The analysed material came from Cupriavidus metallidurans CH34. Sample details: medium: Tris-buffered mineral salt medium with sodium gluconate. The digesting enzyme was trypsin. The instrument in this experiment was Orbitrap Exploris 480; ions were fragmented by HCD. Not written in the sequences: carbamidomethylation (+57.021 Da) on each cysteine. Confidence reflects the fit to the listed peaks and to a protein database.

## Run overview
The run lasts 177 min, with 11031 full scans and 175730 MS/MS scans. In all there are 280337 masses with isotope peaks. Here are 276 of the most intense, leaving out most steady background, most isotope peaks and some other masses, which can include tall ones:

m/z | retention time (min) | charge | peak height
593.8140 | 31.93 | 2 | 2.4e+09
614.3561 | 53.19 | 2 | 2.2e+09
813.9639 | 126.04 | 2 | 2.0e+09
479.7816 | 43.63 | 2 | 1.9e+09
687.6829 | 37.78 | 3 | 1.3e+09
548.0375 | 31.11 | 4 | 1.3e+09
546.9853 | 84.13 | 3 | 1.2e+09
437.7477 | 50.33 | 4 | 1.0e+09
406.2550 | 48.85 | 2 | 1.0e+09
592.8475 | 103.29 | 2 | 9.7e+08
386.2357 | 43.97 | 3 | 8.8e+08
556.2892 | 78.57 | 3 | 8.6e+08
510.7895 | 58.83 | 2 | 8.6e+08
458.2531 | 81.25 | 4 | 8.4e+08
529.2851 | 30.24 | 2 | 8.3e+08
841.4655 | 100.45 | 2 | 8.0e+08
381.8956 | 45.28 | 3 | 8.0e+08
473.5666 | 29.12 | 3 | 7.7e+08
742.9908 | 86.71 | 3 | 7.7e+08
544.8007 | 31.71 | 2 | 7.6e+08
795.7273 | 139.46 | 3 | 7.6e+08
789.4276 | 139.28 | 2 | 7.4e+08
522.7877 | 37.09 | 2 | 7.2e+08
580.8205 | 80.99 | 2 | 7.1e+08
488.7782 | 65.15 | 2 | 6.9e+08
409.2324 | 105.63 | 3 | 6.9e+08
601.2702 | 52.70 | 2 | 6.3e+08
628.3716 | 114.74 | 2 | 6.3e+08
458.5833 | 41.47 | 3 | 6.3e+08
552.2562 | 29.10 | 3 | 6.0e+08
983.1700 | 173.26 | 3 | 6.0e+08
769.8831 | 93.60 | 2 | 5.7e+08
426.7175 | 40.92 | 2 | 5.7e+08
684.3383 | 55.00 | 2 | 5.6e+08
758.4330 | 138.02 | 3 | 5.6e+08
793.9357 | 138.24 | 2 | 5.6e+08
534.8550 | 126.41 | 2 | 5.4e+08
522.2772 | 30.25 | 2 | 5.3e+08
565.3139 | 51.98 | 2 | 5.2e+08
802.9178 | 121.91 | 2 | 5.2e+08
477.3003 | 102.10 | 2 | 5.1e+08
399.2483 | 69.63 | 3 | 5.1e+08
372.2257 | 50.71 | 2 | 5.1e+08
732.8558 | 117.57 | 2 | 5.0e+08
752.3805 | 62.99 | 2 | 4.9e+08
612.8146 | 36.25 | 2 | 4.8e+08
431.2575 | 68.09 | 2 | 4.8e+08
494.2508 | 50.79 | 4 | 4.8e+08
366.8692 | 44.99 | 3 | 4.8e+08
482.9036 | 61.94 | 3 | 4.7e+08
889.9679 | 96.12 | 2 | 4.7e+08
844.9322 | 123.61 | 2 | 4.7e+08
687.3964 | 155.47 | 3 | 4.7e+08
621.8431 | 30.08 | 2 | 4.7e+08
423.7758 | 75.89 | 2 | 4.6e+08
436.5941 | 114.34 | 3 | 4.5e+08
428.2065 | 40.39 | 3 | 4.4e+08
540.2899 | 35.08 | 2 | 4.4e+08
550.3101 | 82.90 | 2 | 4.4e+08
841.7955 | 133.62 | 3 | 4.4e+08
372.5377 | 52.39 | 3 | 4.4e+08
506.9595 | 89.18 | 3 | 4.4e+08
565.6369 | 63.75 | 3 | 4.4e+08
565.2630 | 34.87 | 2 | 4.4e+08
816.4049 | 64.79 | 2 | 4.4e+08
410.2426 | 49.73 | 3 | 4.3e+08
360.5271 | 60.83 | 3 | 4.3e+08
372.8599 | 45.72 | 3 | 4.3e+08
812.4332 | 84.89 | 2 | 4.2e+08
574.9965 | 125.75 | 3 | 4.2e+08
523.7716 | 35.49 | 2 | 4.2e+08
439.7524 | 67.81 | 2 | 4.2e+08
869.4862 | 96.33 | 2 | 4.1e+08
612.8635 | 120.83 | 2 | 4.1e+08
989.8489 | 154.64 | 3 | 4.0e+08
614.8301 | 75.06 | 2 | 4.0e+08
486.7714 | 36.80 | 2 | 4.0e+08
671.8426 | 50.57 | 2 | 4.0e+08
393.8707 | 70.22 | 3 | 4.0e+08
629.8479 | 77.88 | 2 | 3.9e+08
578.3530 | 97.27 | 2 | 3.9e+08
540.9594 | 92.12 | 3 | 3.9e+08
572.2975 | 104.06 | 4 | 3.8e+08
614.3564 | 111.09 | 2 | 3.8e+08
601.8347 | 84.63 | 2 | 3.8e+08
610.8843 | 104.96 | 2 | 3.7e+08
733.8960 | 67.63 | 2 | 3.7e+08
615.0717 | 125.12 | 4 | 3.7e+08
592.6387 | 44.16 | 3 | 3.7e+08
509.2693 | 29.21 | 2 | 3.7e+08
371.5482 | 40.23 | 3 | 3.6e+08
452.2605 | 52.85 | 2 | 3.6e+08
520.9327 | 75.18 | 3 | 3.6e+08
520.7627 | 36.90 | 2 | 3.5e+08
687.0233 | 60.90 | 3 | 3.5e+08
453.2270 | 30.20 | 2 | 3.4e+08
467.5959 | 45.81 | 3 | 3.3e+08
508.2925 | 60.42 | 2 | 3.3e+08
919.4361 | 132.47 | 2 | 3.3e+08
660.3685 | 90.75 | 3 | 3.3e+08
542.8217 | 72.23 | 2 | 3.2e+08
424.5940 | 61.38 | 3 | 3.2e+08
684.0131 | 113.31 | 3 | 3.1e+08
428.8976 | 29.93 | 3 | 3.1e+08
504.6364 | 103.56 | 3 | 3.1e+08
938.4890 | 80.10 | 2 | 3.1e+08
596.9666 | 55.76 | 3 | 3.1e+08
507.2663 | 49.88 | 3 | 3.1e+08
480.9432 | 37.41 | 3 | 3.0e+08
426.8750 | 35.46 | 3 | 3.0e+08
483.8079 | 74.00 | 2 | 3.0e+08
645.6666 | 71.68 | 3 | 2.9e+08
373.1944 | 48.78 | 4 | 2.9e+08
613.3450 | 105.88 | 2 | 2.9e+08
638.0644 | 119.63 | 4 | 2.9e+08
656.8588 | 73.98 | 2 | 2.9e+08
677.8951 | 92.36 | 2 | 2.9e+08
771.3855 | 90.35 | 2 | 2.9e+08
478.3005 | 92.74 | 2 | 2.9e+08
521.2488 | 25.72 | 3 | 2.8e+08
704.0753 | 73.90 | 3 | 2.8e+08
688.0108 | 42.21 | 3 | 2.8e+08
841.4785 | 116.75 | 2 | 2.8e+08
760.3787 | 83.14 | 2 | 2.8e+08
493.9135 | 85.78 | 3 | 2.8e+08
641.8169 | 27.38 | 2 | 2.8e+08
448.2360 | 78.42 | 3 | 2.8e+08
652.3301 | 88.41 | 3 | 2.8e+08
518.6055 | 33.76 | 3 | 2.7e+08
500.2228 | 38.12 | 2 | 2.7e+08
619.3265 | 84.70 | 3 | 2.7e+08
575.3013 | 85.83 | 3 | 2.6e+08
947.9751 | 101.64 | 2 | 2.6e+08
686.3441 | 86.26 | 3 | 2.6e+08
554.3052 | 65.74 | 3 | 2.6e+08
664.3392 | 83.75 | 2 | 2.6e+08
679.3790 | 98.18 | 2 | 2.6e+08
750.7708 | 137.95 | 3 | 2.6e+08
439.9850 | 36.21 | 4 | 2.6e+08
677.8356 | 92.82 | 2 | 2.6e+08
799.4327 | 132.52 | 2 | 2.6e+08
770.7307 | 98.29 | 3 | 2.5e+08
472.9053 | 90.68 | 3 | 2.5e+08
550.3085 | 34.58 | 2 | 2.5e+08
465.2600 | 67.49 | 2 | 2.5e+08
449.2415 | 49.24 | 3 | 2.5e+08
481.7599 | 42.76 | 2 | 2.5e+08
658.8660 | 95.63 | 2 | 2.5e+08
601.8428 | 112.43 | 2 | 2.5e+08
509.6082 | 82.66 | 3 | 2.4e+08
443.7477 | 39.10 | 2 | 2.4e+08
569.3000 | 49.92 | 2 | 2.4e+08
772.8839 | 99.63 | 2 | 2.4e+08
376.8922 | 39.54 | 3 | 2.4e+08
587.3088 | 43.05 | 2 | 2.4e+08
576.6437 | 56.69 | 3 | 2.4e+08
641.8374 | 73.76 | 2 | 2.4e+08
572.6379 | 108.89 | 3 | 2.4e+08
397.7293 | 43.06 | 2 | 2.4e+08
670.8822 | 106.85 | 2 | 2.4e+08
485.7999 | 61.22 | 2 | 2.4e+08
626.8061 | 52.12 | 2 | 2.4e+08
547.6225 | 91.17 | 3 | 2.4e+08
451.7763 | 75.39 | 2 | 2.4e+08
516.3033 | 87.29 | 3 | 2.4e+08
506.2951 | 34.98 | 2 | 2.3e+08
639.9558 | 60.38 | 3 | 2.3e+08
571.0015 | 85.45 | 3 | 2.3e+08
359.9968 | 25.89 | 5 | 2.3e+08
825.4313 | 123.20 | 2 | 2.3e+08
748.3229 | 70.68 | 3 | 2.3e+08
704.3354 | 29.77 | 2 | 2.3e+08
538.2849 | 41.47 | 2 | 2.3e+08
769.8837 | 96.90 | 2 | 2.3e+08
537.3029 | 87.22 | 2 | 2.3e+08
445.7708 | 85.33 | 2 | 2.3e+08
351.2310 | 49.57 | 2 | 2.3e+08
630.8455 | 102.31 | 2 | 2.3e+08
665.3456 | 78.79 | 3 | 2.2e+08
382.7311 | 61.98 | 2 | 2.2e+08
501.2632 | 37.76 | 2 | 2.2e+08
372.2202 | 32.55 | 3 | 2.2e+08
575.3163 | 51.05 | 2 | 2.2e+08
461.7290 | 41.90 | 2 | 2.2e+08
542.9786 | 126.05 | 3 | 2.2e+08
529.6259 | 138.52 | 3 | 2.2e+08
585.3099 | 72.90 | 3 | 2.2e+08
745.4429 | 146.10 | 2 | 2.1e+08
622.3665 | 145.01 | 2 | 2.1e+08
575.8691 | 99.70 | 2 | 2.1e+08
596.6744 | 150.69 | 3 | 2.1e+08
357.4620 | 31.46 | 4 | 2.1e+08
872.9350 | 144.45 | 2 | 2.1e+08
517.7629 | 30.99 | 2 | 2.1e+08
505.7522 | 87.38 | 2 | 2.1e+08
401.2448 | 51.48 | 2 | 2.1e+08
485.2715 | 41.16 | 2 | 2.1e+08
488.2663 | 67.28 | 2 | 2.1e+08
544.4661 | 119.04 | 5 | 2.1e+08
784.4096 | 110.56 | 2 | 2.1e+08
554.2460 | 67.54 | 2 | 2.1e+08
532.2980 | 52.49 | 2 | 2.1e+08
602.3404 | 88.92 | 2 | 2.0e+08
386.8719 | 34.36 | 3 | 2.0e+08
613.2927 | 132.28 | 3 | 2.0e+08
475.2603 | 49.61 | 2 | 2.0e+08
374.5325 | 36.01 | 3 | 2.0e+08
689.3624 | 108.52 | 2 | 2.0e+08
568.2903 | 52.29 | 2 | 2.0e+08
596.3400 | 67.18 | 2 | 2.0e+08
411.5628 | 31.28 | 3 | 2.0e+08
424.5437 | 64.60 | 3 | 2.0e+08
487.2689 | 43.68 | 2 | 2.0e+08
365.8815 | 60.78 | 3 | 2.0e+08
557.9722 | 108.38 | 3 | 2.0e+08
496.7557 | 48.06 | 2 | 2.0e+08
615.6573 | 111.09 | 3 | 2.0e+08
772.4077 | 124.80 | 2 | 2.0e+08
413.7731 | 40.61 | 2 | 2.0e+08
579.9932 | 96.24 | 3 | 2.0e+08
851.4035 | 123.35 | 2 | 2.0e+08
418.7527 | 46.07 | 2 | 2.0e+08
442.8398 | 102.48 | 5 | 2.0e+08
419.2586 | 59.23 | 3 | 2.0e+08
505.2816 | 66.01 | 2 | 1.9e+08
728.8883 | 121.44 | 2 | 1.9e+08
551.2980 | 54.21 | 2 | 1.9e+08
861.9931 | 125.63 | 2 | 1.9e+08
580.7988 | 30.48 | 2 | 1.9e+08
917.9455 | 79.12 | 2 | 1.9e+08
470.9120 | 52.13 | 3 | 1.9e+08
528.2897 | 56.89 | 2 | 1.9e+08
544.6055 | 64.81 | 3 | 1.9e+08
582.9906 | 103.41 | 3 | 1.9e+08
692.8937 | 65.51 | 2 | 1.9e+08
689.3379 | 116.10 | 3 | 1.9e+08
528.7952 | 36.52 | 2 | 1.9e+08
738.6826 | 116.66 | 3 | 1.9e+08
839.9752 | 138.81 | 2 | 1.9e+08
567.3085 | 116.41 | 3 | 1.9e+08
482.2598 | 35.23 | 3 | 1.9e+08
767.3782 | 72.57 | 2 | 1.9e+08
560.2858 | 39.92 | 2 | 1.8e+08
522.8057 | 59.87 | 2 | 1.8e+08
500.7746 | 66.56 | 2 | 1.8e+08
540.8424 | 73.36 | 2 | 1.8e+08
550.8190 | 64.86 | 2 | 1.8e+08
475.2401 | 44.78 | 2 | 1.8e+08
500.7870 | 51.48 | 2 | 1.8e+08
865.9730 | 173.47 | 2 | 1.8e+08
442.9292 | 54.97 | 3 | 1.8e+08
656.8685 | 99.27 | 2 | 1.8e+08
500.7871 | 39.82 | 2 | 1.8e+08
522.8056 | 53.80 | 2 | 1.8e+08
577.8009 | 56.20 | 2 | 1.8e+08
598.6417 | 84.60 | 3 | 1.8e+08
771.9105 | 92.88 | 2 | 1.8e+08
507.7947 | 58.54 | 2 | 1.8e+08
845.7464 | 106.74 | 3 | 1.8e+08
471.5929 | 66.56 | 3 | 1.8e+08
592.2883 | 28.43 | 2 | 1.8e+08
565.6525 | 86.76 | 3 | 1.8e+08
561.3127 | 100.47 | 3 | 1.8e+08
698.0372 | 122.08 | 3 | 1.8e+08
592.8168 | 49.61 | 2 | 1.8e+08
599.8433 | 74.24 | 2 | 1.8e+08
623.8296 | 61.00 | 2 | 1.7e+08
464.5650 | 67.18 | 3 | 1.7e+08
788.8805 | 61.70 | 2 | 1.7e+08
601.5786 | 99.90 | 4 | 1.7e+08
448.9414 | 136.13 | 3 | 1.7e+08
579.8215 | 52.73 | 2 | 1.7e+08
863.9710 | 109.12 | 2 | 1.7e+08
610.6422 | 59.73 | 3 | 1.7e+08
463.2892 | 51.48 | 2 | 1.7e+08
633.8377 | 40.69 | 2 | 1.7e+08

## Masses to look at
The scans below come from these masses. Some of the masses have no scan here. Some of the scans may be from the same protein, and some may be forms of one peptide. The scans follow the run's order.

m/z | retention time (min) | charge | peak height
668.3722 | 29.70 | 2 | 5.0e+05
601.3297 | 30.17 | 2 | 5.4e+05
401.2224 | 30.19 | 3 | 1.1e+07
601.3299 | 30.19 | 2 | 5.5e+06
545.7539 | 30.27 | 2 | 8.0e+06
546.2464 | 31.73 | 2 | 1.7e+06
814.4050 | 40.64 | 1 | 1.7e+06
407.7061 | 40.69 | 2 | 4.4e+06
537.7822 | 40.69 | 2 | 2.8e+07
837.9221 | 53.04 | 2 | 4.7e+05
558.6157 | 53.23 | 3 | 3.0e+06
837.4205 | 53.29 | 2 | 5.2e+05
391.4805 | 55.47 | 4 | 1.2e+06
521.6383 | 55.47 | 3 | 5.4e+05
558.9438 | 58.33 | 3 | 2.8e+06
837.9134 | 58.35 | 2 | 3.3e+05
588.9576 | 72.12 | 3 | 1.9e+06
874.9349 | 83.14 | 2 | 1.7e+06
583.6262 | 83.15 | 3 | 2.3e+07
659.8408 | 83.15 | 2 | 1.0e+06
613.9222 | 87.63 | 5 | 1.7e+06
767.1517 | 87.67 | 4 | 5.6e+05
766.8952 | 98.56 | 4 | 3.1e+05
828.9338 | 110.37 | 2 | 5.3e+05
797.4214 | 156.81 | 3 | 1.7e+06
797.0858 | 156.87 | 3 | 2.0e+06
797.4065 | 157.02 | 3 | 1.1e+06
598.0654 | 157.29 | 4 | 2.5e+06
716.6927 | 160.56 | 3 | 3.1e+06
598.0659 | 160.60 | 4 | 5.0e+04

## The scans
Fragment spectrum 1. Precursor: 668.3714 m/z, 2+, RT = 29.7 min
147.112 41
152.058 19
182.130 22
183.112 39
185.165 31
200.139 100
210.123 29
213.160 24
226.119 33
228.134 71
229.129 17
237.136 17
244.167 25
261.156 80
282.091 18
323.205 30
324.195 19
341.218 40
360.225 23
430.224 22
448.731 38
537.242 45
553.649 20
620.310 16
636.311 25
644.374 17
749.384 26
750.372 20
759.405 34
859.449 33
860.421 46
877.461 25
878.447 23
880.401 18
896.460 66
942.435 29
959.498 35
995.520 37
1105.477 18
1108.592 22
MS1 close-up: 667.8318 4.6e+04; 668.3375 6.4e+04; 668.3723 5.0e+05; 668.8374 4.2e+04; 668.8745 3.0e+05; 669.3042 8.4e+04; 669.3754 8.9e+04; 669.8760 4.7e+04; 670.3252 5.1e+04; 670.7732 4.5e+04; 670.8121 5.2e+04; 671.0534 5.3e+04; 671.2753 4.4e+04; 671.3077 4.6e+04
Proposed peptides:
1. QVLVHDGQVVNK (confidence 99%)
From: DNA-directed RNA polymerase subunit beta' (rpoC, Q1LI21)
Peak assignments: 147.112 = y1, 185.165 = internal VL-CO, 200.139 = a2, 210.123 = b2-H2O, 213.160 = internal VL, 228.134 = b2, 237.136 = internal VH, 261.156 = y2, 323.205 = b3-H2O, 324.195 = b3-NH3, 341.218 = b3, 360.225 = y3, 430.224 = b8-H2O²⁺, 448.731 = y8²⁺, 644.374 = y6, 749.384 = b7, 759.405 = y7, 859.449 = b8-H2O, 860.421 = b8-NH3, 877.461 = b8, 878.447 = y8-H2O, 896.460 = y8, 959.498 = b9-NH3, 995.520 = y9, 1108.592 = y10

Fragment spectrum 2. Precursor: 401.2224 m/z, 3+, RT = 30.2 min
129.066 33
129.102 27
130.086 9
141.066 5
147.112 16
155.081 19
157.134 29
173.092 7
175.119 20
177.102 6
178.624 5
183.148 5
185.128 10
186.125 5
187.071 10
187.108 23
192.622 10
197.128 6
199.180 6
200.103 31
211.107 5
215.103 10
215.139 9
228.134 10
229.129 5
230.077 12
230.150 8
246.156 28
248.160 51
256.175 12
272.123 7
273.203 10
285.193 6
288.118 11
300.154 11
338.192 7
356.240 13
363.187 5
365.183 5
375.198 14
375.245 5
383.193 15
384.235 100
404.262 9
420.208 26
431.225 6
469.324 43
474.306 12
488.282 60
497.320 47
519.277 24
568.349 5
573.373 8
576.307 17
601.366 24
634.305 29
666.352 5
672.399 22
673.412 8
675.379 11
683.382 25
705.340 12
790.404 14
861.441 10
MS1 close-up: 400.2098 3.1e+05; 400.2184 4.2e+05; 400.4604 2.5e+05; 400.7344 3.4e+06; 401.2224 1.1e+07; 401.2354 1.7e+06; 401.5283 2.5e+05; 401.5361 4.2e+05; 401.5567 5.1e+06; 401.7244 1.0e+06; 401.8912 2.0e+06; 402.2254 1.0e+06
Proposed peptides:
1. RVQIADVGDTK (confidence 99%)
From: DNA-directed RNA polymerase subunit beta' (rpoC, Q1LI21)
Peak assignments: 129.102 = y1-H2O, 130.086 = y1-NH3, 147.112 = y1, 173.092 = y3-H2O²⁺, 192.622 = b3²⁺, 230.150 = y2-H2O, 248.160 = y2, 256.175 = b2, 272.123 = internal DVG, 300.154 = internal IAD, 356.240 = a3, 363.187 = y3, 384.235 = b3, 420.208 = y4, 469.324 = a4, 497.320 = b4, 519.277 = y5, 568.349 = b5, 634.305 = y6, 666.352 = b6-NH3, 683.382 = b6, 705.340 = y7

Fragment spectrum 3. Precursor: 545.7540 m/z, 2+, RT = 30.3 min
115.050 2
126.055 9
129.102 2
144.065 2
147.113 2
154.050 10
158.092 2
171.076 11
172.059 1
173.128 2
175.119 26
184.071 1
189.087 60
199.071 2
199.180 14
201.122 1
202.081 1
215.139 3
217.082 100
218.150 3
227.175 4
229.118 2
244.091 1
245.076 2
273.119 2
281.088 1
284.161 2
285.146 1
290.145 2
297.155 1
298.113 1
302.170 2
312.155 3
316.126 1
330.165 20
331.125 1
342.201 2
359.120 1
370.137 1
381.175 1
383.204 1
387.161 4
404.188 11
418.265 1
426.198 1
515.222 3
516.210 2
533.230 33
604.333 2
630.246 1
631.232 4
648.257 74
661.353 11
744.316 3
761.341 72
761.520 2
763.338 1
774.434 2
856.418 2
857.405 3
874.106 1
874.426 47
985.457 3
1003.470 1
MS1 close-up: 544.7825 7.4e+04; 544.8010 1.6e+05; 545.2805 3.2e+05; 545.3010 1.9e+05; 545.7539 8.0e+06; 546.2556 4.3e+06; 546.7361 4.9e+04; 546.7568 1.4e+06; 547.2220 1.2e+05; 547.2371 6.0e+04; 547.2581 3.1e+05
Proposed peptides:
1. SELLDENDR (confidence 99%)
From: DNA-directed RNA polymerase subunit beta' (rpoC, Q1LI21)
Peak assignments: 158.092 = y1-NH3, 175.119 = y1, 189.087 = a2, 199.071 = b2-H2O, 199.180 = internal LL-CO, 201.122 = internal LD-CO, 217.082 = b2, 227.175 = internal LL, 229.118 = internal LD, 244.091 = internal EN, 245.076 = internal DE, 273.119 = y2-NH3, 290.145 = y2, 302.170 = a3, 312.155 = b3-H2O, 330.165 = b3, 342.201 = internal LLD, 359.120 = internal DEN, 381.175 = y6²⁺, 387.161 = y3-NH3, 404.188 = y3, 515.222 = y4-H2O, 533.230 = y4, 630.246 = y5-H2O, 631.232 = y5-NH3, 648.257 = y5, 744.316 = y6-NH3, 761.341 = y6, 856.418 = y7-H2O, 857.405 = y7-NH3, 874.426 = y7, 985.457 = y8-H2O, 1003.470 = y8

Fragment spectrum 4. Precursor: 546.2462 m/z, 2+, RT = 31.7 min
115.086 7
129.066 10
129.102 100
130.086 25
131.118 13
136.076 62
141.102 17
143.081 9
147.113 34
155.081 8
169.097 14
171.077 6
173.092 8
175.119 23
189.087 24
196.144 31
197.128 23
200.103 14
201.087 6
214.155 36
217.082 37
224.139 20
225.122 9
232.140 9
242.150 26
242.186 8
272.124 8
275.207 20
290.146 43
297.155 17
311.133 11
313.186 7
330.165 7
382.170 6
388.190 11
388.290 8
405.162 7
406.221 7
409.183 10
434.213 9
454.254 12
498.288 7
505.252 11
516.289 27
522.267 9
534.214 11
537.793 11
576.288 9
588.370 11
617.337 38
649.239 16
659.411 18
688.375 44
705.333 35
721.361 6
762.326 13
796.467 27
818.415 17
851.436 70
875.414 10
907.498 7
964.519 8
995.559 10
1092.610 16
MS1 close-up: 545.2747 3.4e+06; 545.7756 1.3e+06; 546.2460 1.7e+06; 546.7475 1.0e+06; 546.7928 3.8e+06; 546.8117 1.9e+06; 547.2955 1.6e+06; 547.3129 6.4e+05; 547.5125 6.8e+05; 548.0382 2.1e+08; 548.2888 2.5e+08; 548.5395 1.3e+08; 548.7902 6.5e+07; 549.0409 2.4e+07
Compared with scan 3, the neutral mass is about 0.98 Da heavier. The peaks in common include scan 3's b2, b3, y1 and y2. Moved by the same mass: scan 3's y4 to 534.214, y5 to 649.239, y6 to 762.326, y7 to 875.414.
Proposed peptides:
1. SELLDEN[Deamidated]DR (confidence 99%)
From: DNA-directed RNA polymerase subunit beta' (rpoC, Q1LI21)
Peak assignments: 175.119 = y1, 189.087 = a2, 217.082 = b2, 290.146 = y2, 330.165 = b3, 534.214 = y4, 649.239 = y5, 762.326 = y6, 875.414 = y7

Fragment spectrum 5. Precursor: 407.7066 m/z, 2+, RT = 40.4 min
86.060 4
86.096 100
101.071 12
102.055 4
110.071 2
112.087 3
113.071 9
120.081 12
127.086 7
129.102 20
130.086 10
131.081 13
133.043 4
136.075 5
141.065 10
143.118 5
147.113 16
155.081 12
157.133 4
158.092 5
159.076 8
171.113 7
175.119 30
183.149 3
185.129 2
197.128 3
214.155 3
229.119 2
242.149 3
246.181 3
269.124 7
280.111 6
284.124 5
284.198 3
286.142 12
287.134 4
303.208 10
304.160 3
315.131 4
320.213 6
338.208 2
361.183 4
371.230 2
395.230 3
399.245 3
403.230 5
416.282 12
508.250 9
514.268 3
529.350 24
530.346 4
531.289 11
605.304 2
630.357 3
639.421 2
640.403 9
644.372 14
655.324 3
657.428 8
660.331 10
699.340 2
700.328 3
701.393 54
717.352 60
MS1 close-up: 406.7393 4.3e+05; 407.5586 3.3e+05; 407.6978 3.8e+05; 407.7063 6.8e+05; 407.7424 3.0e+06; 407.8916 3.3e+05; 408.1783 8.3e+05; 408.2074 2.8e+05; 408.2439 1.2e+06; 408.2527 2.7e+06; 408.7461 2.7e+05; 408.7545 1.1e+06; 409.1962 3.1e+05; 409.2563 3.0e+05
Proposed peptides:
1. PGEQVER (confidence 99%)
From: DNA-directed RNA polymerase subunit beta' (rpoC, Q1LI21)
Peak assignments: 101.071 = imm Q, 102.055 = imm E, 112.087 = imm R-NH3, 127.086 = a2, 155.081 = b2, 158.092 = y1-NH3, 175.119 = y1, 284.124 = b3, 287.134 = y2-NH3, 304.160 = y2, 315.131 = internal GEQ, 403.230 = y3, 531.289 = y4, 660.331 = y5, 699.340 = y6-H2O, 700.328 = y6-NH3, 717.352 = y6

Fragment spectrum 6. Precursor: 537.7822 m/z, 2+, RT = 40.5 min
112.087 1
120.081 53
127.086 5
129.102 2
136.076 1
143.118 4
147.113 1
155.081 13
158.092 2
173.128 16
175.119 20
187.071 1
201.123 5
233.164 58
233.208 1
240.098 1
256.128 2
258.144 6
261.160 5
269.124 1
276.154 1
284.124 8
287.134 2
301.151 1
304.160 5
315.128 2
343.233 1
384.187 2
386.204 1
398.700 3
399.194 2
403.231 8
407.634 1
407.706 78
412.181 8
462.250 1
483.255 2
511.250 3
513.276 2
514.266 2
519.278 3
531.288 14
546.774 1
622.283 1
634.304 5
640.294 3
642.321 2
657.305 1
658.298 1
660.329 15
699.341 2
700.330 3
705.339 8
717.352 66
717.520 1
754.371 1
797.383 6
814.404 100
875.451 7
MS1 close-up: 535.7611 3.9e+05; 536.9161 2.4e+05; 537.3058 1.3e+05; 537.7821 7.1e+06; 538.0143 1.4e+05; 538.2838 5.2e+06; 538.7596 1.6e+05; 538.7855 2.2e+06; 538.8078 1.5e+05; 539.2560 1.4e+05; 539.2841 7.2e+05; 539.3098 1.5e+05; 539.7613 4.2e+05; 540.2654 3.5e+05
Compared with scan 5, this peptide measures about 260.15 Da heavier. The two peak together, so the shorter may have broken off the longer in the ion source. Recurring here: scan 5's y1, y2, y3, y4, y5 and y6.
Proposed peptides:
1. FIPGEQVER (confidence 99%)
From: DNA-directed RNA polymerase subunit beta' (rpoC, Q1LI21)
Peak assignments: 112.087 = imm R-NH3, 120.081 = imm F, 127.086 = internal PG-CO, 155.081 = internal PG, 158.092 = y1-NH3, 175.119 = y1, 187.071 = internal GE, 233.164 = a2, 261.160 = b2, 284.124 = internal PGE, 287.134 = y2-NH3, 304.160 = y2, 315.128 = internal GEQ, 386.204 = y3-NH3, 398.700 = y7-H2O²⁺, 399.194 = y7-NH3²⁺, 403.231 = y3, 407.706 = y7²⁺, 412.181 = internal PGEQ, 511.250 = internal PGEQV, 513.276 = y4-H2O, 514.266 = y4-NH3, 531.288 = y4, 640.294 = internal PGEQVE, 642.321 = y5-H2O, 660.329 = y5, 699.341 = y6-H2O, 700.330 = y6-NH3, 717.352 = y6, 754.371 = b7-NH3, 797.383 = y7-NH3, 814.404 = y7
Likely co-fragmented peptide: SLGIADGSVEK [z=2] - 147.113 = y1, 201.123 = b2, 258.144 = b3, 276.154 = y2, 519.278 = y5, 634.304 = y6, 705.339 = y7, 875.451 = y9

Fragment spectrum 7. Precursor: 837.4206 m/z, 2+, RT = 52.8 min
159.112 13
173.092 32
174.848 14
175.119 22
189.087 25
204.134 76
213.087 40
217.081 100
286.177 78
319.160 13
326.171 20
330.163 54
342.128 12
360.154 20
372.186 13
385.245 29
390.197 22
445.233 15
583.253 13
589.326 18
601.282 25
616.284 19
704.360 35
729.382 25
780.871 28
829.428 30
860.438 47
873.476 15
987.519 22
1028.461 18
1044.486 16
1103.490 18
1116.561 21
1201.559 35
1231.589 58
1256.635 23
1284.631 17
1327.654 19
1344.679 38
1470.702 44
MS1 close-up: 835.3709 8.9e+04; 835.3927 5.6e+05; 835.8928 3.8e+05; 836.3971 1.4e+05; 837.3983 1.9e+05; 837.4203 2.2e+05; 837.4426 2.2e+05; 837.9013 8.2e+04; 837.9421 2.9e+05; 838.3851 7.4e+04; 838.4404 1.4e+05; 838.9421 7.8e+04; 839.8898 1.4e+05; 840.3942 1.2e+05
Compared with scan 3, the neutral mass is about 583.33 Da heavier. Recurring here: scan 3's b2 and b3. Shifted by that mass: scan 3's y2 to 873.476 (y8 here), y3 to 987.519 (y9 here), y4 to 1116.561 (y10 here), y5 to 1231.589 (y11 here), y6 to 1344.679 (y12 here).
Proposed peptides:
1. SELLDENDRVIADGK (confidence 99%)
From: DNA-directed RNA polymerase subunit beta' (rpoC, Q1LI21)
Peak assignments: 189.087 = a2, 204.134 = y2, 217.081 = b2, 319.160 = y3, 330.163 = b3, 372.186 = y4-H2O, 390.197 = y4, 729.382 = y13²⁺, 873.476 = y8, 987.519 = y9, 1116.561 = y10, 1231.589 = y11, 1284.631 = b11, 1327.654 = y12-NH3, 1344.679 = y12, 1470.702 = b13

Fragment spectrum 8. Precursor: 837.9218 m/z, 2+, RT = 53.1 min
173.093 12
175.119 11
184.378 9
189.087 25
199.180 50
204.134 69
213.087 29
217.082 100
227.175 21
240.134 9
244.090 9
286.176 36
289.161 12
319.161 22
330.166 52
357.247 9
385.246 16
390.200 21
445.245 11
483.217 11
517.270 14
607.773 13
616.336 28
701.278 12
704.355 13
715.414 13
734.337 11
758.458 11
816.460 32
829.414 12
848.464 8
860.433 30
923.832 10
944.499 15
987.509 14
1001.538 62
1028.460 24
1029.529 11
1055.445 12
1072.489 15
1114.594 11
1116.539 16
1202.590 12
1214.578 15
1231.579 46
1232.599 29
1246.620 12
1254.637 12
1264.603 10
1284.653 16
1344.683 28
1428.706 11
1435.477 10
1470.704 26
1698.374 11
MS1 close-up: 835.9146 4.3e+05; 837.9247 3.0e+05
Proposed peptides:
1. SELLDENDRVIADGK selected as M+1 (confidence 99%)
From: DNA-directed RNA polymerase subunit beta' (rpoC, Q1LI21)
Peak assignments: 189.087 = a2, 199.180 = internal LL-CO, 204.134 = y2, 217.082 = b2, 227.175 = internal LL, 244.090 = internal EN, 319.161 = y3, 330.166 = b3, 390.200 = y4, 758.458 = y7, 987.509 = y9, 1055.445 = b9-NH3, 1072.489 = b9, 1214.578 = y11-NH3, 1231.579 = y11, 1284.653 = b11, 1344.683 = y12, 1470.704 = b13

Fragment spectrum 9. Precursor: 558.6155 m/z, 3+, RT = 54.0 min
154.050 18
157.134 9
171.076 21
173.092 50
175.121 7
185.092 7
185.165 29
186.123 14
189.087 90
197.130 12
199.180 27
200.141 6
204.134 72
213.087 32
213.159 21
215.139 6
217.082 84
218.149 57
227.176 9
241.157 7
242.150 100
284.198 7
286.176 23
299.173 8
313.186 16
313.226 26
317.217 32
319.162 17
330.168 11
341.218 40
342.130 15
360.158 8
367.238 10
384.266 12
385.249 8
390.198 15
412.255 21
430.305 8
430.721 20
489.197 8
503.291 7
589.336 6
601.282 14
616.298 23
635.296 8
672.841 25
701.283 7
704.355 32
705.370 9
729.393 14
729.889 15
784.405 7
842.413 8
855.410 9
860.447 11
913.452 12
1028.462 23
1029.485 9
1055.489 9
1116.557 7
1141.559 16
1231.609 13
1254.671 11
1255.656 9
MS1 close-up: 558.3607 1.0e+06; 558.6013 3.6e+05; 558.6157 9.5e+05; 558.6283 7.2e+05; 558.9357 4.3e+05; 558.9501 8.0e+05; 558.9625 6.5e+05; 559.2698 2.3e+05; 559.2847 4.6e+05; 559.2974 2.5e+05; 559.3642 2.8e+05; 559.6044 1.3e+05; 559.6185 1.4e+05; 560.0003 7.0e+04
Same neutral mass as scan 7, at another charge. Recurring here: scan 7's b2, b3, y2, y3, y4, y10, y11 and y13²⁺.
Proposed peptides:
1. SELLDENDRVIADGK (confidence 99%)
From: DNA-directed RNA polymerase subunit beta' (rpoC, Q1LI21)
Peak assignments: 186.123 = y2-H2O, 189.087 = a2, 204.134 = y2, 217.082 = b2, 284.198 = internal VIA, 319.162 = y3, 330.168 = b3, 390.198 = y4, 503.291 = y5, 616.298 = y11²⁺, 672.841 = y12²⁺, 729.393 = y13²⁺, 729.889 = y13²⁺ iso1, 1116.557 = y10, 1231.609 = y11

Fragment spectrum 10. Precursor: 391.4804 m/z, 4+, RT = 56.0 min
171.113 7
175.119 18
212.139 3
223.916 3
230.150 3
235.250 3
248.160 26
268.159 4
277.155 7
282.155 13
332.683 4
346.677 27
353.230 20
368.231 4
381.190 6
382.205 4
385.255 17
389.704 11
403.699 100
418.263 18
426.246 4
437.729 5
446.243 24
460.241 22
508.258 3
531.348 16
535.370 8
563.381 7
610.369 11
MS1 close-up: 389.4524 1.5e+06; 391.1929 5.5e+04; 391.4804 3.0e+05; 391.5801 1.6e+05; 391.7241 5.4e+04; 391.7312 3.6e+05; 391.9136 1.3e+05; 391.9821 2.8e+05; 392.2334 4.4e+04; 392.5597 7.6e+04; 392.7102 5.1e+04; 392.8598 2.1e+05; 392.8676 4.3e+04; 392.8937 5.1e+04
Proposed peptides:
1. RPATHENLLLGITK (confidence 99%)
From: DNA-directed RNA polymerase subunit beta' (rpoC, Q1LI21)
Peak assignments: 171.113 = internal LG, 230.150 = y2-H2O, 248.160 = y2, 282.155 = b5²⁺, 346.677 = b6²⁺, 403.699 = b7²⁺, 418.263 = y4, 426.246 = b4, 460.241 = b8²⁺, 531.348 = y5

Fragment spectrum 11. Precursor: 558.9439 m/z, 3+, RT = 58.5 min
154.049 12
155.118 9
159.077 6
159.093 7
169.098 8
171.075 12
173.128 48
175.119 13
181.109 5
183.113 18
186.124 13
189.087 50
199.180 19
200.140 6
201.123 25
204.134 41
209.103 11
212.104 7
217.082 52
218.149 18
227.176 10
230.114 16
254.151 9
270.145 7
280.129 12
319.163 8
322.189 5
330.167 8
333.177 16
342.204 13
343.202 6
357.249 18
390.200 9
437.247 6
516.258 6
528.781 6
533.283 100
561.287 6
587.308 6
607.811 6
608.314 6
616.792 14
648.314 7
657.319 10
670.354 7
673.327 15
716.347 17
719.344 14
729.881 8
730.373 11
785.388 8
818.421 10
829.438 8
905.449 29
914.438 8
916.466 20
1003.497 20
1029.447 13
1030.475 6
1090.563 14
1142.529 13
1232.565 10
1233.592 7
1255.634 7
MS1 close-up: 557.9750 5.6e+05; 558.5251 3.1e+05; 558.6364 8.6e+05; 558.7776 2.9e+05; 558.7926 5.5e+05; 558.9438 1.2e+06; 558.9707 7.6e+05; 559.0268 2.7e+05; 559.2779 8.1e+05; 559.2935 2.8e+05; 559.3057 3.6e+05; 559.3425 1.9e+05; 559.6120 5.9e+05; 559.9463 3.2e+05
Against scan 7, this peptide measures about 0.98 Da heavier. Recurring here: scan 7's b2, b3, y2, y3 and y4. Shifted by that mass, divided by the ion's charge: that scan's y11 to 1232.565, y13²⁺ to 729.881.
Proposed peptides:
1. SELLDEN[Deamidated]DRVIADGK (confidence 95%)
From: DNA-directed RNA polymerase subunit beta' (rpoC, Q1LI21)
Peak assignments: 186.124 = y2-H2O, 189.087 = a2, 204.134 = y2, 217.082 = b2, 319.163 = y3, 330.167 = b3, 342.204 = internal LLD, 390.200 = y4, 437.247 = y8²⁺, 616.792 = y11²⁺, 673.327 = y12²⁺, 729.881 = y13²⁺, 785.388 = y14-H2O²⁺, 1232.565 = y11

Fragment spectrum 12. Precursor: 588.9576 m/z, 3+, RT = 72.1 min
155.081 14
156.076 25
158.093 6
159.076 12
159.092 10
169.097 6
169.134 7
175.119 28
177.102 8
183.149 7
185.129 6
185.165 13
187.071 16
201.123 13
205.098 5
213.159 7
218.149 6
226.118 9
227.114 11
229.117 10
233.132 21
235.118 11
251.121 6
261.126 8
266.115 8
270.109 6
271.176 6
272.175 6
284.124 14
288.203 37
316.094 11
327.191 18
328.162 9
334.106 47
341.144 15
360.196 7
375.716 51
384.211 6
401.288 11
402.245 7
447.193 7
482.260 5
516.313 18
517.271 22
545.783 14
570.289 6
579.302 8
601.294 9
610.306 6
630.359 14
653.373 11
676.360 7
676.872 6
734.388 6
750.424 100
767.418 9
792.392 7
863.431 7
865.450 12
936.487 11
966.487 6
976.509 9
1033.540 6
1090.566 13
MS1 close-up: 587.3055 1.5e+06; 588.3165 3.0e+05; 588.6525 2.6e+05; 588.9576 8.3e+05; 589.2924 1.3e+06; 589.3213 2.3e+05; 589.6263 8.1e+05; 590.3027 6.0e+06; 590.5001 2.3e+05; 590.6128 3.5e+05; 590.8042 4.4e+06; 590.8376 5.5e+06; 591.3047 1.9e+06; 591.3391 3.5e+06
Proposed peptides:
1. GEM[Oxidation]IVEGPADPHDILR (confidence 99%)
From: DNA-directed RNA polymerase subunit beta' (rpoC, Q1LI21)
Peak assignments: 155.081 = internal GP, 158.093 = y1-NH3, 159.076 = a2, 169.097 = internal PA, 175.119 = y1, 185.165 = internal IV-CO, 187.071 = b2, 201.123 = internal VE-CO, 213.159 = internal IV, 226.118 = internal GPA, 229.117 = internal VE, 233.132 = internal M[Oxidation]I-CO, 235.118 = internal PH, 261.126 = internal M[Oxidation]I, 266.115 = internal EGP-H2O, 270.109 = b3-CH4SO, 271.176 = y2-NH3, 284.124 = internal EGP, 288.203 = y2, 316.094 = b3-H2O, 327.191 = y5²⁺, 334.106 = b3, 341.144 = internal GPAD, 360.196 = internal M[Oxidation]IV, 375.716 = y6²⁺, 401.288 = y3, 447.193 = b4, 482.260 = b5-CH4SO, 516.313 = y4, 517.271 = y9²⁺, 545.783 = y10²⁺, 601.294 = y11-H2O²⁺, 610.306 = y11²⁺, 653.373 = y5, 750.424 = y6, 865.450 = y7, 936.487 = y8, 1033.540 = y9, 1090.566 = y10

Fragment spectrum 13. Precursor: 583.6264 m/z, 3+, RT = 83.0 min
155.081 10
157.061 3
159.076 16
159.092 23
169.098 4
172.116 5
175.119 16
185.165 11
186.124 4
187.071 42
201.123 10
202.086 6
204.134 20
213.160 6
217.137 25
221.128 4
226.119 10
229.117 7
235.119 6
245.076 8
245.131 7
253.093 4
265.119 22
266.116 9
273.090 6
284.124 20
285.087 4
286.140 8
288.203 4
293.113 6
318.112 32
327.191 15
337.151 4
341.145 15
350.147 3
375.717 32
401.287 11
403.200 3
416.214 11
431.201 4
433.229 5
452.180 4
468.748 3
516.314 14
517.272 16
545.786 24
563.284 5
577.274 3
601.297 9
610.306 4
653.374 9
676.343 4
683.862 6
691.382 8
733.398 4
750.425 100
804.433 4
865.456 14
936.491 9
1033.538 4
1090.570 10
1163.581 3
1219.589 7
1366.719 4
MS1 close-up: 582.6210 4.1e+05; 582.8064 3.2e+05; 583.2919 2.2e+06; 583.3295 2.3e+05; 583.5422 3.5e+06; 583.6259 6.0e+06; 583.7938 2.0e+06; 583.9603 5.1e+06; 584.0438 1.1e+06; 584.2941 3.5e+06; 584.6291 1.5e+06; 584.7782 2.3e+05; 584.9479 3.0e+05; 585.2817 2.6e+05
Compared with scan 12, this peptide measures about 15.99 Da lighter. The peaks in common include scan 12's y6²⁺, y7, y8, y9, y9²⁺, y10, y10²⁺ and y11²⁺. Shifted by that mass: that scan's b3 to 318.112, b4 to 431.201.
Proposed peptides:
1. GEMIVEGPADPHDILR (confidence 99%)
From: DNA-directed RNA polymerase subunit beta' (rpoC, Q1LI21)
Peak assignments: 155.081 = internal GP, 159.076 = a2, 169.098 = internal PA, 175.119 = y1, 185.165 = internal IV-CO, 187.071 = b2, 201.123 = internal VE-CO, 213.160 = internal IV, 217.137 = internal MI-CO, 226.119 = internal GPA, 229.117 = internal VE, 235.119 = internal PH, 245.131 = internal MI, 253.093 = internal HD, 284.124 = internal EGP, 286.140 = internal VEG, 288.203 = y2, 318.112 = b3, 327.191 = y5²⁺, 341.145 = internal GPAD, 350.147 = internal DPH, 375.717 = y6²⁺, 401.287 = y3, 403.200 = a4, 431.201 = b4, 433.229 = y7²⁺, 468.748 = y8²⁺, 516.314 = y4, 517.272 = y9²⁺, 545.786 = y10²⁺, 601.297 = y11-H2O²⁺, 610.306 = y11²⁺, 653.374 = y5, 733.398 = y6-NH3, 750.425 = y6, 865.456 = y7, 936.491 = y8, 1033.538 = y9, 1090.570 = y10

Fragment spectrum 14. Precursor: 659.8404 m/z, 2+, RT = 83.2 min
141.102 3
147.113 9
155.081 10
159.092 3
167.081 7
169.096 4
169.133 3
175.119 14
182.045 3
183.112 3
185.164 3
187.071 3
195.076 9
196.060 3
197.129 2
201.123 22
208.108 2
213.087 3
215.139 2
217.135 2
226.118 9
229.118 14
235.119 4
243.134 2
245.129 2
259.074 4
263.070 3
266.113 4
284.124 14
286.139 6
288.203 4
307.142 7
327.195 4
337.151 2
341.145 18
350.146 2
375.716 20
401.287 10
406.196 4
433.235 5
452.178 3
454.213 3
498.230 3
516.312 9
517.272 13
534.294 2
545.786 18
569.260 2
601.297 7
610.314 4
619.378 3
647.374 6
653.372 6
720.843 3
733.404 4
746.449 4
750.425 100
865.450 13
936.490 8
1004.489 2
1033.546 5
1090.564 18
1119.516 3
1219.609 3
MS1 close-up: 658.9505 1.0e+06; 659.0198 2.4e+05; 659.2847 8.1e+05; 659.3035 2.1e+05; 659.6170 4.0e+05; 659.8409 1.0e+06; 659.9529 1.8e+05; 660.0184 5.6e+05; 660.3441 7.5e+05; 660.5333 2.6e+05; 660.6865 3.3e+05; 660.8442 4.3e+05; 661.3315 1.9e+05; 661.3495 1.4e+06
Relative to scan 13, this peptide measures about 430.19 Da lighter. The two peak together, so the shorter may have broken off the longer in the ion source. Recurring here: that scan's y7, y7²⁺, y8, y9, y9²⁺, y10, y10²⁺ and y11²⁺.
Proposed peptides:
1. VEGPADPHDILR (confidence 99%)
From: DNA-directed RNA polymerase subunit beta' (rpoC, Q1LI21)
Peak assignments: 141.102 = internal PA-CO, 155.081 = internal GP, 169.096 = internal PA, 175.119 = y1, 187.071 = internal EG, 201.123 = a2, 213.087 = internal DP, 226.118 = internal GPA, 229.118 = b2, 235.119 = internal PH, 266.113 = internal EGP-H2O, 284.124 = internal EGP, 286.139 = b3, 288.203 = y2, 341.145 = internal GPAD, 350.146 = internal DPH, 375.716 = y6²⁺, 401.287 = y3, 433.235 = y7²⁺, 516.312 = y4, 517.272 = y9²⁺, 545.786 = y10²⁺, 569.260 = b6, 601.297 = y11-H2O²⁺, 610.314 = y11²⁺, 653.372 = y5, 733.404 = y6-NH3, 750.425 = y6, 865.450 = y7, 936.490 = y8, 1033.546 = y9, 1090.564 = y10, 1219.609 = y11

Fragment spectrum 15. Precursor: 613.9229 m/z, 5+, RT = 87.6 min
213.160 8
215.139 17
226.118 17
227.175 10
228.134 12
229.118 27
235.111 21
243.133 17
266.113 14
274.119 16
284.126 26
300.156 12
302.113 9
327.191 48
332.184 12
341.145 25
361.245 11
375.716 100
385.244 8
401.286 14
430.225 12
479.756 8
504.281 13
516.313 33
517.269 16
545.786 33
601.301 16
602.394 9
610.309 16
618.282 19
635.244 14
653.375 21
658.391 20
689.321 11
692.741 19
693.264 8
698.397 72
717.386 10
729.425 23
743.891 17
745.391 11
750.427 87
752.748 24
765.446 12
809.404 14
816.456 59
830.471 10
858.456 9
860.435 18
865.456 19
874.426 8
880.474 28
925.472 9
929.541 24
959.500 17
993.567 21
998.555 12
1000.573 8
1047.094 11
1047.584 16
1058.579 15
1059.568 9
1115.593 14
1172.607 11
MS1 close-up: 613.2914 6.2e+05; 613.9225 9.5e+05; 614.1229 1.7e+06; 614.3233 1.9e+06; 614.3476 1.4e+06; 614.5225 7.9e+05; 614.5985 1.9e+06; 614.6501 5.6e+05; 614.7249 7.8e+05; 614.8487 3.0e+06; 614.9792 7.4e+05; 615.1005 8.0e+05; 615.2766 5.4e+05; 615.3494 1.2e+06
Relative to scan 13, the neutral mass is about 1316.72 Da heavier. Recurring here: scan 13's y5, y5²⁺, y6, y6²⁺, y7, y9²⁺, y10²⁺ and y11²⁺.
Proposed peptides:
1. QVLVHDGQVVNKGEMIVEGPADPHDILR (confidence 90%)
From: DNA-directed RNA polymerase subunit beta' (rpoC, Q1LI21)
Peak assignments: 213.160 = internal VL, 226.118 = internal GPA, 227.175 = internal IL, 228.134 = b2, 229.118 = internal VE, 266.113 = internal EGP-H2O, 284.126 = internal EGP, 327.191 = y5²⁺, 341.145 = internal GPAD, 375.716 = y6²⁺, 401.286 = y3, 430.225 = b8-H2O²⁺, 479.756 = b9-H2O²⁺, 516.313 = y4, 517.269 = y9²⁺, 545.786 = y10²⁺, 601.301 = y11-H2O²⁺, 610.309 = y11²⁺, 653.375 = y5, 743.891 = b14-NH3²⁺, 750.427 = y6, 809.404 = b15-NH3²⁺, 860.435 = b8-NH3, 865.456 = y7, 959.500 = b9-NH3, 1058.579 = b10-NH3, 1172.607 = b11-NH3

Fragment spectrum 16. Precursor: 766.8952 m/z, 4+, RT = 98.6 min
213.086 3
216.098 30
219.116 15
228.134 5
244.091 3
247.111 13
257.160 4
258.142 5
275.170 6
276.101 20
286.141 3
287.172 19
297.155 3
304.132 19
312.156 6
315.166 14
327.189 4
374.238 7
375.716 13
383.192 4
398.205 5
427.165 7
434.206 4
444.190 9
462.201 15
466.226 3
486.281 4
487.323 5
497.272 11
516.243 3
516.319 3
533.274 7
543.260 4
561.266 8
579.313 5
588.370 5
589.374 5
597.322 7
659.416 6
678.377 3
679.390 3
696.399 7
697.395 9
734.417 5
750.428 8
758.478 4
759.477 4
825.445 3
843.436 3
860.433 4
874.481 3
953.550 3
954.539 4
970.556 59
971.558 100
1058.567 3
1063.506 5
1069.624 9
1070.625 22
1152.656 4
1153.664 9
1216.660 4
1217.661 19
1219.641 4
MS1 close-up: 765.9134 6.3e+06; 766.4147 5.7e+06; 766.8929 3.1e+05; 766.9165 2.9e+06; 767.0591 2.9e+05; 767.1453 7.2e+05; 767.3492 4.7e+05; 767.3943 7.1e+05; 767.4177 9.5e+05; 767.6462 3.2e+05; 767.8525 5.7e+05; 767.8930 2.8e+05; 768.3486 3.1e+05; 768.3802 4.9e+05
Compared with scan 15, this peptide measures about 1.03 Da lighter. Shared peaks include scan 15's y4, y5²⁺, y6 and y6²⁺.
Proposed peptides:
1. [Gln->pyro-Glu]-QVLVHDGQVVNKGEM[Oxidation]IVEGPADPHDILR (confidence 60%)
From: DNA-directed RNA polymerase subunit beta' (rpoC, Q1LI21), if the peptide is right
Peak assignments: 327.189 = y5²⁺, 375.716 = y6²⁺, 516.319 = y4, 750.428 = y6, 860.433 = b8, 1058.567 = b10
Likely co-fragmented peptide: SAGVM[Oxidation]VPDVATLVQK [z=2] - 216.098 = b3, 275.170 = y2, 315.166 = b4, 462.201 = b5, 487.323 = y4, 588.370 = y5, 758.478 = y7, 970.556 = y9, 1069.624 = y10, 1216.660 = y11

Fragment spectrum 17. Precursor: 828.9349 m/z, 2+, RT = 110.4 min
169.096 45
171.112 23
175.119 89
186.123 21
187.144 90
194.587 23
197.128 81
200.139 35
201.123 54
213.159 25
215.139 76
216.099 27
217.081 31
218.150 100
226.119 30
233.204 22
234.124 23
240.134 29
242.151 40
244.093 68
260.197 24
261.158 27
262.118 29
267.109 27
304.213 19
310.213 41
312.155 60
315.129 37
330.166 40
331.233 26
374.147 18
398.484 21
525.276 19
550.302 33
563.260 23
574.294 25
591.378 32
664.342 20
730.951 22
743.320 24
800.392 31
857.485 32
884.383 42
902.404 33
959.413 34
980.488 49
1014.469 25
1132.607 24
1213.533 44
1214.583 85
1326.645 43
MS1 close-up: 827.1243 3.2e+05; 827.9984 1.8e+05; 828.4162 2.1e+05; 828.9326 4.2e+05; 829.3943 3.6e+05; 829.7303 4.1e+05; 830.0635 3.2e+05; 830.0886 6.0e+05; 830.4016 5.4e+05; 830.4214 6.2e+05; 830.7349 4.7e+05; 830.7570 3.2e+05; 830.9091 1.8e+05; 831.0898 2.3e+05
Proposed peptides:
1. ITDLDGNAHEFLIAK (confidence 99%)
From: DNA-directed RNA polymerase subunit beta' (rpoC, Q1LI21)
Peak assignments: 187.144 = a2, 197.128 = b2-H2O, 200.139 = y2-H2O, 201.123 = y2-NH3, 215.139 = b2, 218.150 = y2, 312.155 = b3-H2O, 330.166 = b3, 331.233 = y3, 550.302 = y10²⁺, 591.378 = y5, 664.342 = y12²⁺, 800.392 = b8, 857.485 = y7, 1213.533 = b11, 1326.645 = b12

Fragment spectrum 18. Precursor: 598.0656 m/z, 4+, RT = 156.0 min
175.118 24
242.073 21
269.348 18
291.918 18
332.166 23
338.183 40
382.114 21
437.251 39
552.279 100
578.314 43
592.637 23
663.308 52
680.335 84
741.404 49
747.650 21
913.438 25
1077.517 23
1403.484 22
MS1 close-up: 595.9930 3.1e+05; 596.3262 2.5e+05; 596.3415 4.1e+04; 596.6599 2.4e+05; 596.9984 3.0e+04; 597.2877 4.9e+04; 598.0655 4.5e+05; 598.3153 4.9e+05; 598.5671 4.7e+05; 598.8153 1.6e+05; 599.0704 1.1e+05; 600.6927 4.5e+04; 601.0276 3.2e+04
Proposed peptides:
1. LKGIEELAHYIVDEVQDVYR (confidence 90%)
From: DNA-directed RNA polymerase subunit beta' (rpoC, Q1LI21)
Peak assignments: 175.118 = y1, 338.183 = y2, 437.251 = y3, 552.279 = y4, 663.308 = y5-NH3, 680.335 = y5, 741.404 = b13²⁺

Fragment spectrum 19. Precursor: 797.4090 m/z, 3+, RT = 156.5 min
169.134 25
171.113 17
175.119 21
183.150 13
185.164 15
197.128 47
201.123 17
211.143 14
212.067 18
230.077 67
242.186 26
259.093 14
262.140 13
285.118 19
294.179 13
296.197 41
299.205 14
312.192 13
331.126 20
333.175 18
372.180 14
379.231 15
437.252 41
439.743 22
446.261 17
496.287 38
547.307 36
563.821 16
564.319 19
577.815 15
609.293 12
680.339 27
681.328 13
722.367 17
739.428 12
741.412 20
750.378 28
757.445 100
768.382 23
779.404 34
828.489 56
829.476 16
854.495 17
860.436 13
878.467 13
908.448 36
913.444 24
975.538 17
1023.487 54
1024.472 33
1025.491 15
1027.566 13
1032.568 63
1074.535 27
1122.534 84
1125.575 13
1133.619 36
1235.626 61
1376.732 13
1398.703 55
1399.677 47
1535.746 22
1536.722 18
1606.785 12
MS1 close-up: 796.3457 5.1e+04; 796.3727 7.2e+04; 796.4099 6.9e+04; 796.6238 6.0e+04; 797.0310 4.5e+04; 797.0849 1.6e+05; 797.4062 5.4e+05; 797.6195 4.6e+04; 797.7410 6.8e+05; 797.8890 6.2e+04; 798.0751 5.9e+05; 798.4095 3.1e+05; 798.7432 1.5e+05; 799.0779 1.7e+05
Proposed peptides:
1. LKGIEELAHYIVDEVQDVYR selected as M+1 (confidence 90%)
From: DNA-directed RNA polymerase subunit beta' (rpoC, Q1LI21)
Peak assignments: 175.119 = y1, 242.186 = b2, 299.205 = b3, 437.252 = y3, 496.287 = b9²⁺, 577.815 = b10²⁺, 680.339 = y5, 741.412 = b13²⁺, 768.382 = y12²⁺, 779.404 = y6, 854.495 = b8, 860.436 = y14²⁺, 908.448 = y7, 1023.487 = y8, 1074.535 = y18²⁺, 1122.534 = y9, 1235.626 = y10, 1398.703 = y11, 1535.746 = y12, 1606.785 = y13

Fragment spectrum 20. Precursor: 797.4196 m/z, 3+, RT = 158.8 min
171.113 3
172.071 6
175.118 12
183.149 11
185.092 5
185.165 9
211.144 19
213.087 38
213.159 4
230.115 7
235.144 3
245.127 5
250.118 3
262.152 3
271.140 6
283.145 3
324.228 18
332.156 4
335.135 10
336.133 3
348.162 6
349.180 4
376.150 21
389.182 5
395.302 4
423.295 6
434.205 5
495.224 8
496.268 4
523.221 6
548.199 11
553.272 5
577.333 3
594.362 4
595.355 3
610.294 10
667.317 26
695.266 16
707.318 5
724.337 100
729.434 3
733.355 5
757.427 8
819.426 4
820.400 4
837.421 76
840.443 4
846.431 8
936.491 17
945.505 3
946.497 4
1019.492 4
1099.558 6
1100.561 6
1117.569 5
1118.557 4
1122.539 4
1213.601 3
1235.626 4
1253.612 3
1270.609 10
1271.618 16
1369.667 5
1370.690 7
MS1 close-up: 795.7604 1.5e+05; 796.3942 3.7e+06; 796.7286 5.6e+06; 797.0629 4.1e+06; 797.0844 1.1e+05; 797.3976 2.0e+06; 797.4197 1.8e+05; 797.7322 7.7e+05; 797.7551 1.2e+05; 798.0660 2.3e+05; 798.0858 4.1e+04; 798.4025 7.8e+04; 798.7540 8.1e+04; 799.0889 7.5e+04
Proposed peptides:
1. LKGIEELAHYIVDEVQDVYR selected as M+1 (confidence 45%)
From: DNA-directed RNA polymerase subunit beta' (rpoC, Q1LI21), if the peptide is right
Peak assignments: 175.118 = y1, 332.156 = y5-NH3²⁺, 553.272 = y9-NH3²⁺, 1099.558 = b19-NH3²⁺, 1122.539 = y9, 1235.626 = y10

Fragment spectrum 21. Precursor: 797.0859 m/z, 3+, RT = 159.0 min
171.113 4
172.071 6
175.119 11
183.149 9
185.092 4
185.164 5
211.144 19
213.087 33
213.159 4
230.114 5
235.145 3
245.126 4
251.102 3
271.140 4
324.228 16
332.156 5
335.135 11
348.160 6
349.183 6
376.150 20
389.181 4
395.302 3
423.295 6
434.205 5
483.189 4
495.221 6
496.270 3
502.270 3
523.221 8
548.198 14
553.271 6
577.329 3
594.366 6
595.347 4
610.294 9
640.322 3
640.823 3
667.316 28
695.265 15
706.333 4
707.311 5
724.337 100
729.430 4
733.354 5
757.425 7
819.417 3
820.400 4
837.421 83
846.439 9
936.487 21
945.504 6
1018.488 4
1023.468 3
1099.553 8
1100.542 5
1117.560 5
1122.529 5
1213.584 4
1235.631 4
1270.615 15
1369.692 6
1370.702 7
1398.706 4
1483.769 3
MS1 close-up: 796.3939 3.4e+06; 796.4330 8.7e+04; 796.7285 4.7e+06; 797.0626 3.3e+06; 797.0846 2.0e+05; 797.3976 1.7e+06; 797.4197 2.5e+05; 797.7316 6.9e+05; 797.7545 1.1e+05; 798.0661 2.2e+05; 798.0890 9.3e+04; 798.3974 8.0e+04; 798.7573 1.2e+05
Proposed peptides:
1. LKGIEELAHYIVDEVQDVYR (confidence 90%)
From: DNA-directed RNA polymerase subunit beta' (rpoC, Q1LI21)
Peak assignments: 175.119 = y1, 332.156 = y5-NH3²⁺, 553.271 = y9-NH3²⁺, 846.439 = b15-H2O²⁺, 1023.468 = y8, 1099.553 = b19-NH3²⁺, 1122.529 = y9, 1235.631 = y10, 1398.706 = y11

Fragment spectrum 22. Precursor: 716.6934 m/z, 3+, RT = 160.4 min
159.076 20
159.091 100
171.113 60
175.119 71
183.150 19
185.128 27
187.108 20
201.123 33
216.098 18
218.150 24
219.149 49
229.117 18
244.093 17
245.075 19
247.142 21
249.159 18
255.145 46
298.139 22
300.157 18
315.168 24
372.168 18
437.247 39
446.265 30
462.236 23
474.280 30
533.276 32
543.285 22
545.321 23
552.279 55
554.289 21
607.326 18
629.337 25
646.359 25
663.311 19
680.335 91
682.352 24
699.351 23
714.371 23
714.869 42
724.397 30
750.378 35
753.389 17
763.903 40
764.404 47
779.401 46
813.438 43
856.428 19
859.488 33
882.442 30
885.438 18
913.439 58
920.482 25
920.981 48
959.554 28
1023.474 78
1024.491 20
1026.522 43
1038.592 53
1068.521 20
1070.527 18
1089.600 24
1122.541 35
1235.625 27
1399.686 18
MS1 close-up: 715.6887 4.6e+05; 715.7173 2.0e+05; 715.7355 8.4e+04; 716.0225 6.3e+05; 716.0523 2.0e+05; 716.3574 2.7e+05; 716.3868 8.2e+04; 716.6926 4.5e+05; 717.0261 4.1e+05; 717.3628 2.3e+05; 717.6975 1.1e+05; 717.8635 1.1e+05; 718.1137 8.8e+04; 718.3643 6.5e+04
Compared with scan 18, this peptide measures about 241.17 Da lighter. Recurring here: scan 18's y1, y3, y4 and y5.
Proposed peptides:
1. GIEELAHYIVDEVQDVYR (confidence 99%)
From: DNA-directed RNA polymerase subunit beta' (rpoC, Q1LI21)
Peak assignments: 171.113 = b2, 175.119 = y1, 300.157 = b3, 372.168 = internal AHY, 437.247 = y3, 552.279 = y4, 554.289 = b10-H2O²⁺, 663.311 = y5-NH3, 680.335 = y5, 750.378 = b7, 779.401 = y6, 913.439 = b8, 1023.474 = y8, 1026.522 = b9, 1122.541 = y9, 1235.625 = y10

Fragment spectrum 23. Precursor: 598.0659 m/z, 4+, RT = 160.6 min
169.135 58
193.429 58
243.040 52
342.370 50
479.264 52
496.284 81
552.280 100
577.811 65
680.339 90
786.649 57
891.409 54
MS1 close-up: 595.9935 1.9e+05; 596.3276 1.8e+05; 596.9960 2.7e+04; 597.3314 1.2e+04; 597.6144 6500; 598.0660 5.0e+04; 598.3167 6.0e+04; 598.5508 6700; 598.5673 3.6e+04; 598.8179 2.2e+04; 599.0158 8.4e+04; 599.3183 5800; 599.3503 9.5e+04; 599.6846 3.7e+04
Proposed peptides:
1. LKGIEELAHYIVDEVQDVYR (confidence 60%)
From: DNA-directed RNA polymerase subunit beta' (rpoC, Q1LI21), if the peptide is right
Peak assignments: 496.284 = b9²⁺, 552.280 = y4, 577.811 = b10²⁺, 680.339 = y5, 891.409 = y7-NH3

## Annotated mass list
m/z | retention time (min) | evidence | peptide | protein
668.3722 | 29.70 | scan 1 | QVLVHDGQVVNK | rpoC
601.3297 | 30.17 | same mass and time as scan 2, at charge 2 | RVQIADVGDTK | rpoC
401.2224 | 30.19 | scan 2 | RVQIADVGDTK | rpoC
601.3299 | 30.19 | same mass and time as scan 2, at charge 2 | RVQIADVGDTK | rpoC
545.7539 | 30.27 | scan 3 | SELLDENDR | rpoC
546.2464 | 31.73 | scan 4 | SELLDEN[Deamidated]DR | rpoC
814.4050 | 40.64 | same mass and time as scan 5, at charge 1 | PGEQVER | rpoC
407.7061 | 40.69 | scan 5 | PGEQVER | rpoC
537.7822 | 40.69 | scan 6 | FIPGEQVER | rpoC
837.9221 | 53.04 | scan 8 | SELLDENDRVIADGK selected as M+1 | rpoC
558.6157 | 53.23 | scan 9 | SELLDENDRVIADGK | rpoC
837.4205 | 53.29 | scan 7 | SELLDENDRVIADGK | rpoC
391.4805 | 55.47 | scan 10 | RPATHENLLLGITK | rpoC
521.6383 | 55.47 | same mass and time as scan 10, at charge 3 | RPATHENLLLGITK | rpoC
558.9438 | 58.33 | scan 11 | SELLDEN[Deamidated]DRVIADGK | rpoC
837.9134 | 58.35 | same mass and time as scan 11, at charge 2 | SELLDEN[Deamidated]DRVIADGK | rpoC
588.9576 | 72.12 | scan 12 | GEM[Oxidation]IVEGPADPHDILR | rpoC
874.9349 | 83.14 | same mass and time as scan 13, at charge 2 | GEMIVEGPADPHDILR | rpoC
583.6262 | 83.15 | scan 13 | GEMIVEGPADPHDILR | rpoC
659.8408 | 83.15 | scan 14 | VEGPADPHDILR | rpoC
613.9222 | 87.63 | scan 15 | QVLVHDGQVVNKGEMIVEGPADPHDILR | rpoC
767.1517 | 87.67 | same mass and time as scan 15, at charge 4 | QVLVHDGQVVNKGEMIVEGPADPHDILR | rpoC
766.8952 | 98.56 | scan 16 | [Gln->pyro-Glu]-QVLVHDGQVVNKGEM[Oxidation]IVEGPADPHDILR (uncertain) | rpoC, if the peptide is right
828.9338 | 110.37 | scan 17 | ITDLDGNAHEFLIAK | rpoC
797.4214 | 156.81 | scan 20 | LKGIEELAHYIVDEVQDVYR selected as M+1 (only a guess) | rpoC, if the peptide is right
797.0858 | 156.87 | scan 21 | LKGIEELAHYIVDEVQDVYR | rpoC
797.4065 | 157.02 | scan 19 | LKGIEELAHYIVDEVQDVYR selected as M+1 | rpoC
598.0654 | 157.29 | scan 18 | LKGIEELAHYIVDEVQDVYR | rpoC
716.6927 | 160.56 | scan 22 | GIEELAHYIVDEVQDVYR | rpoC
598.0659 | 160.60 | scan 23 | LKGIEELAHYIVDEVQDVYR (uncertain) | rpoC, if the peptide is right

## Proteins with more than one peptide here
- Scans 1, 2, 3, 4, 5, 6, 7, 8, 9, 10, 11, 12, 13, 14, 15, 17, 18, 19, 21 and 22: 13 peptides of DNA-directed RNA polymerase subunit beta' (rpoC, Q1LI21). These scans cover residues 1184-1198, 1201-1248 and 1269-1317 of its 1413 residues. Scans 16, 20 and 23 may belong here too.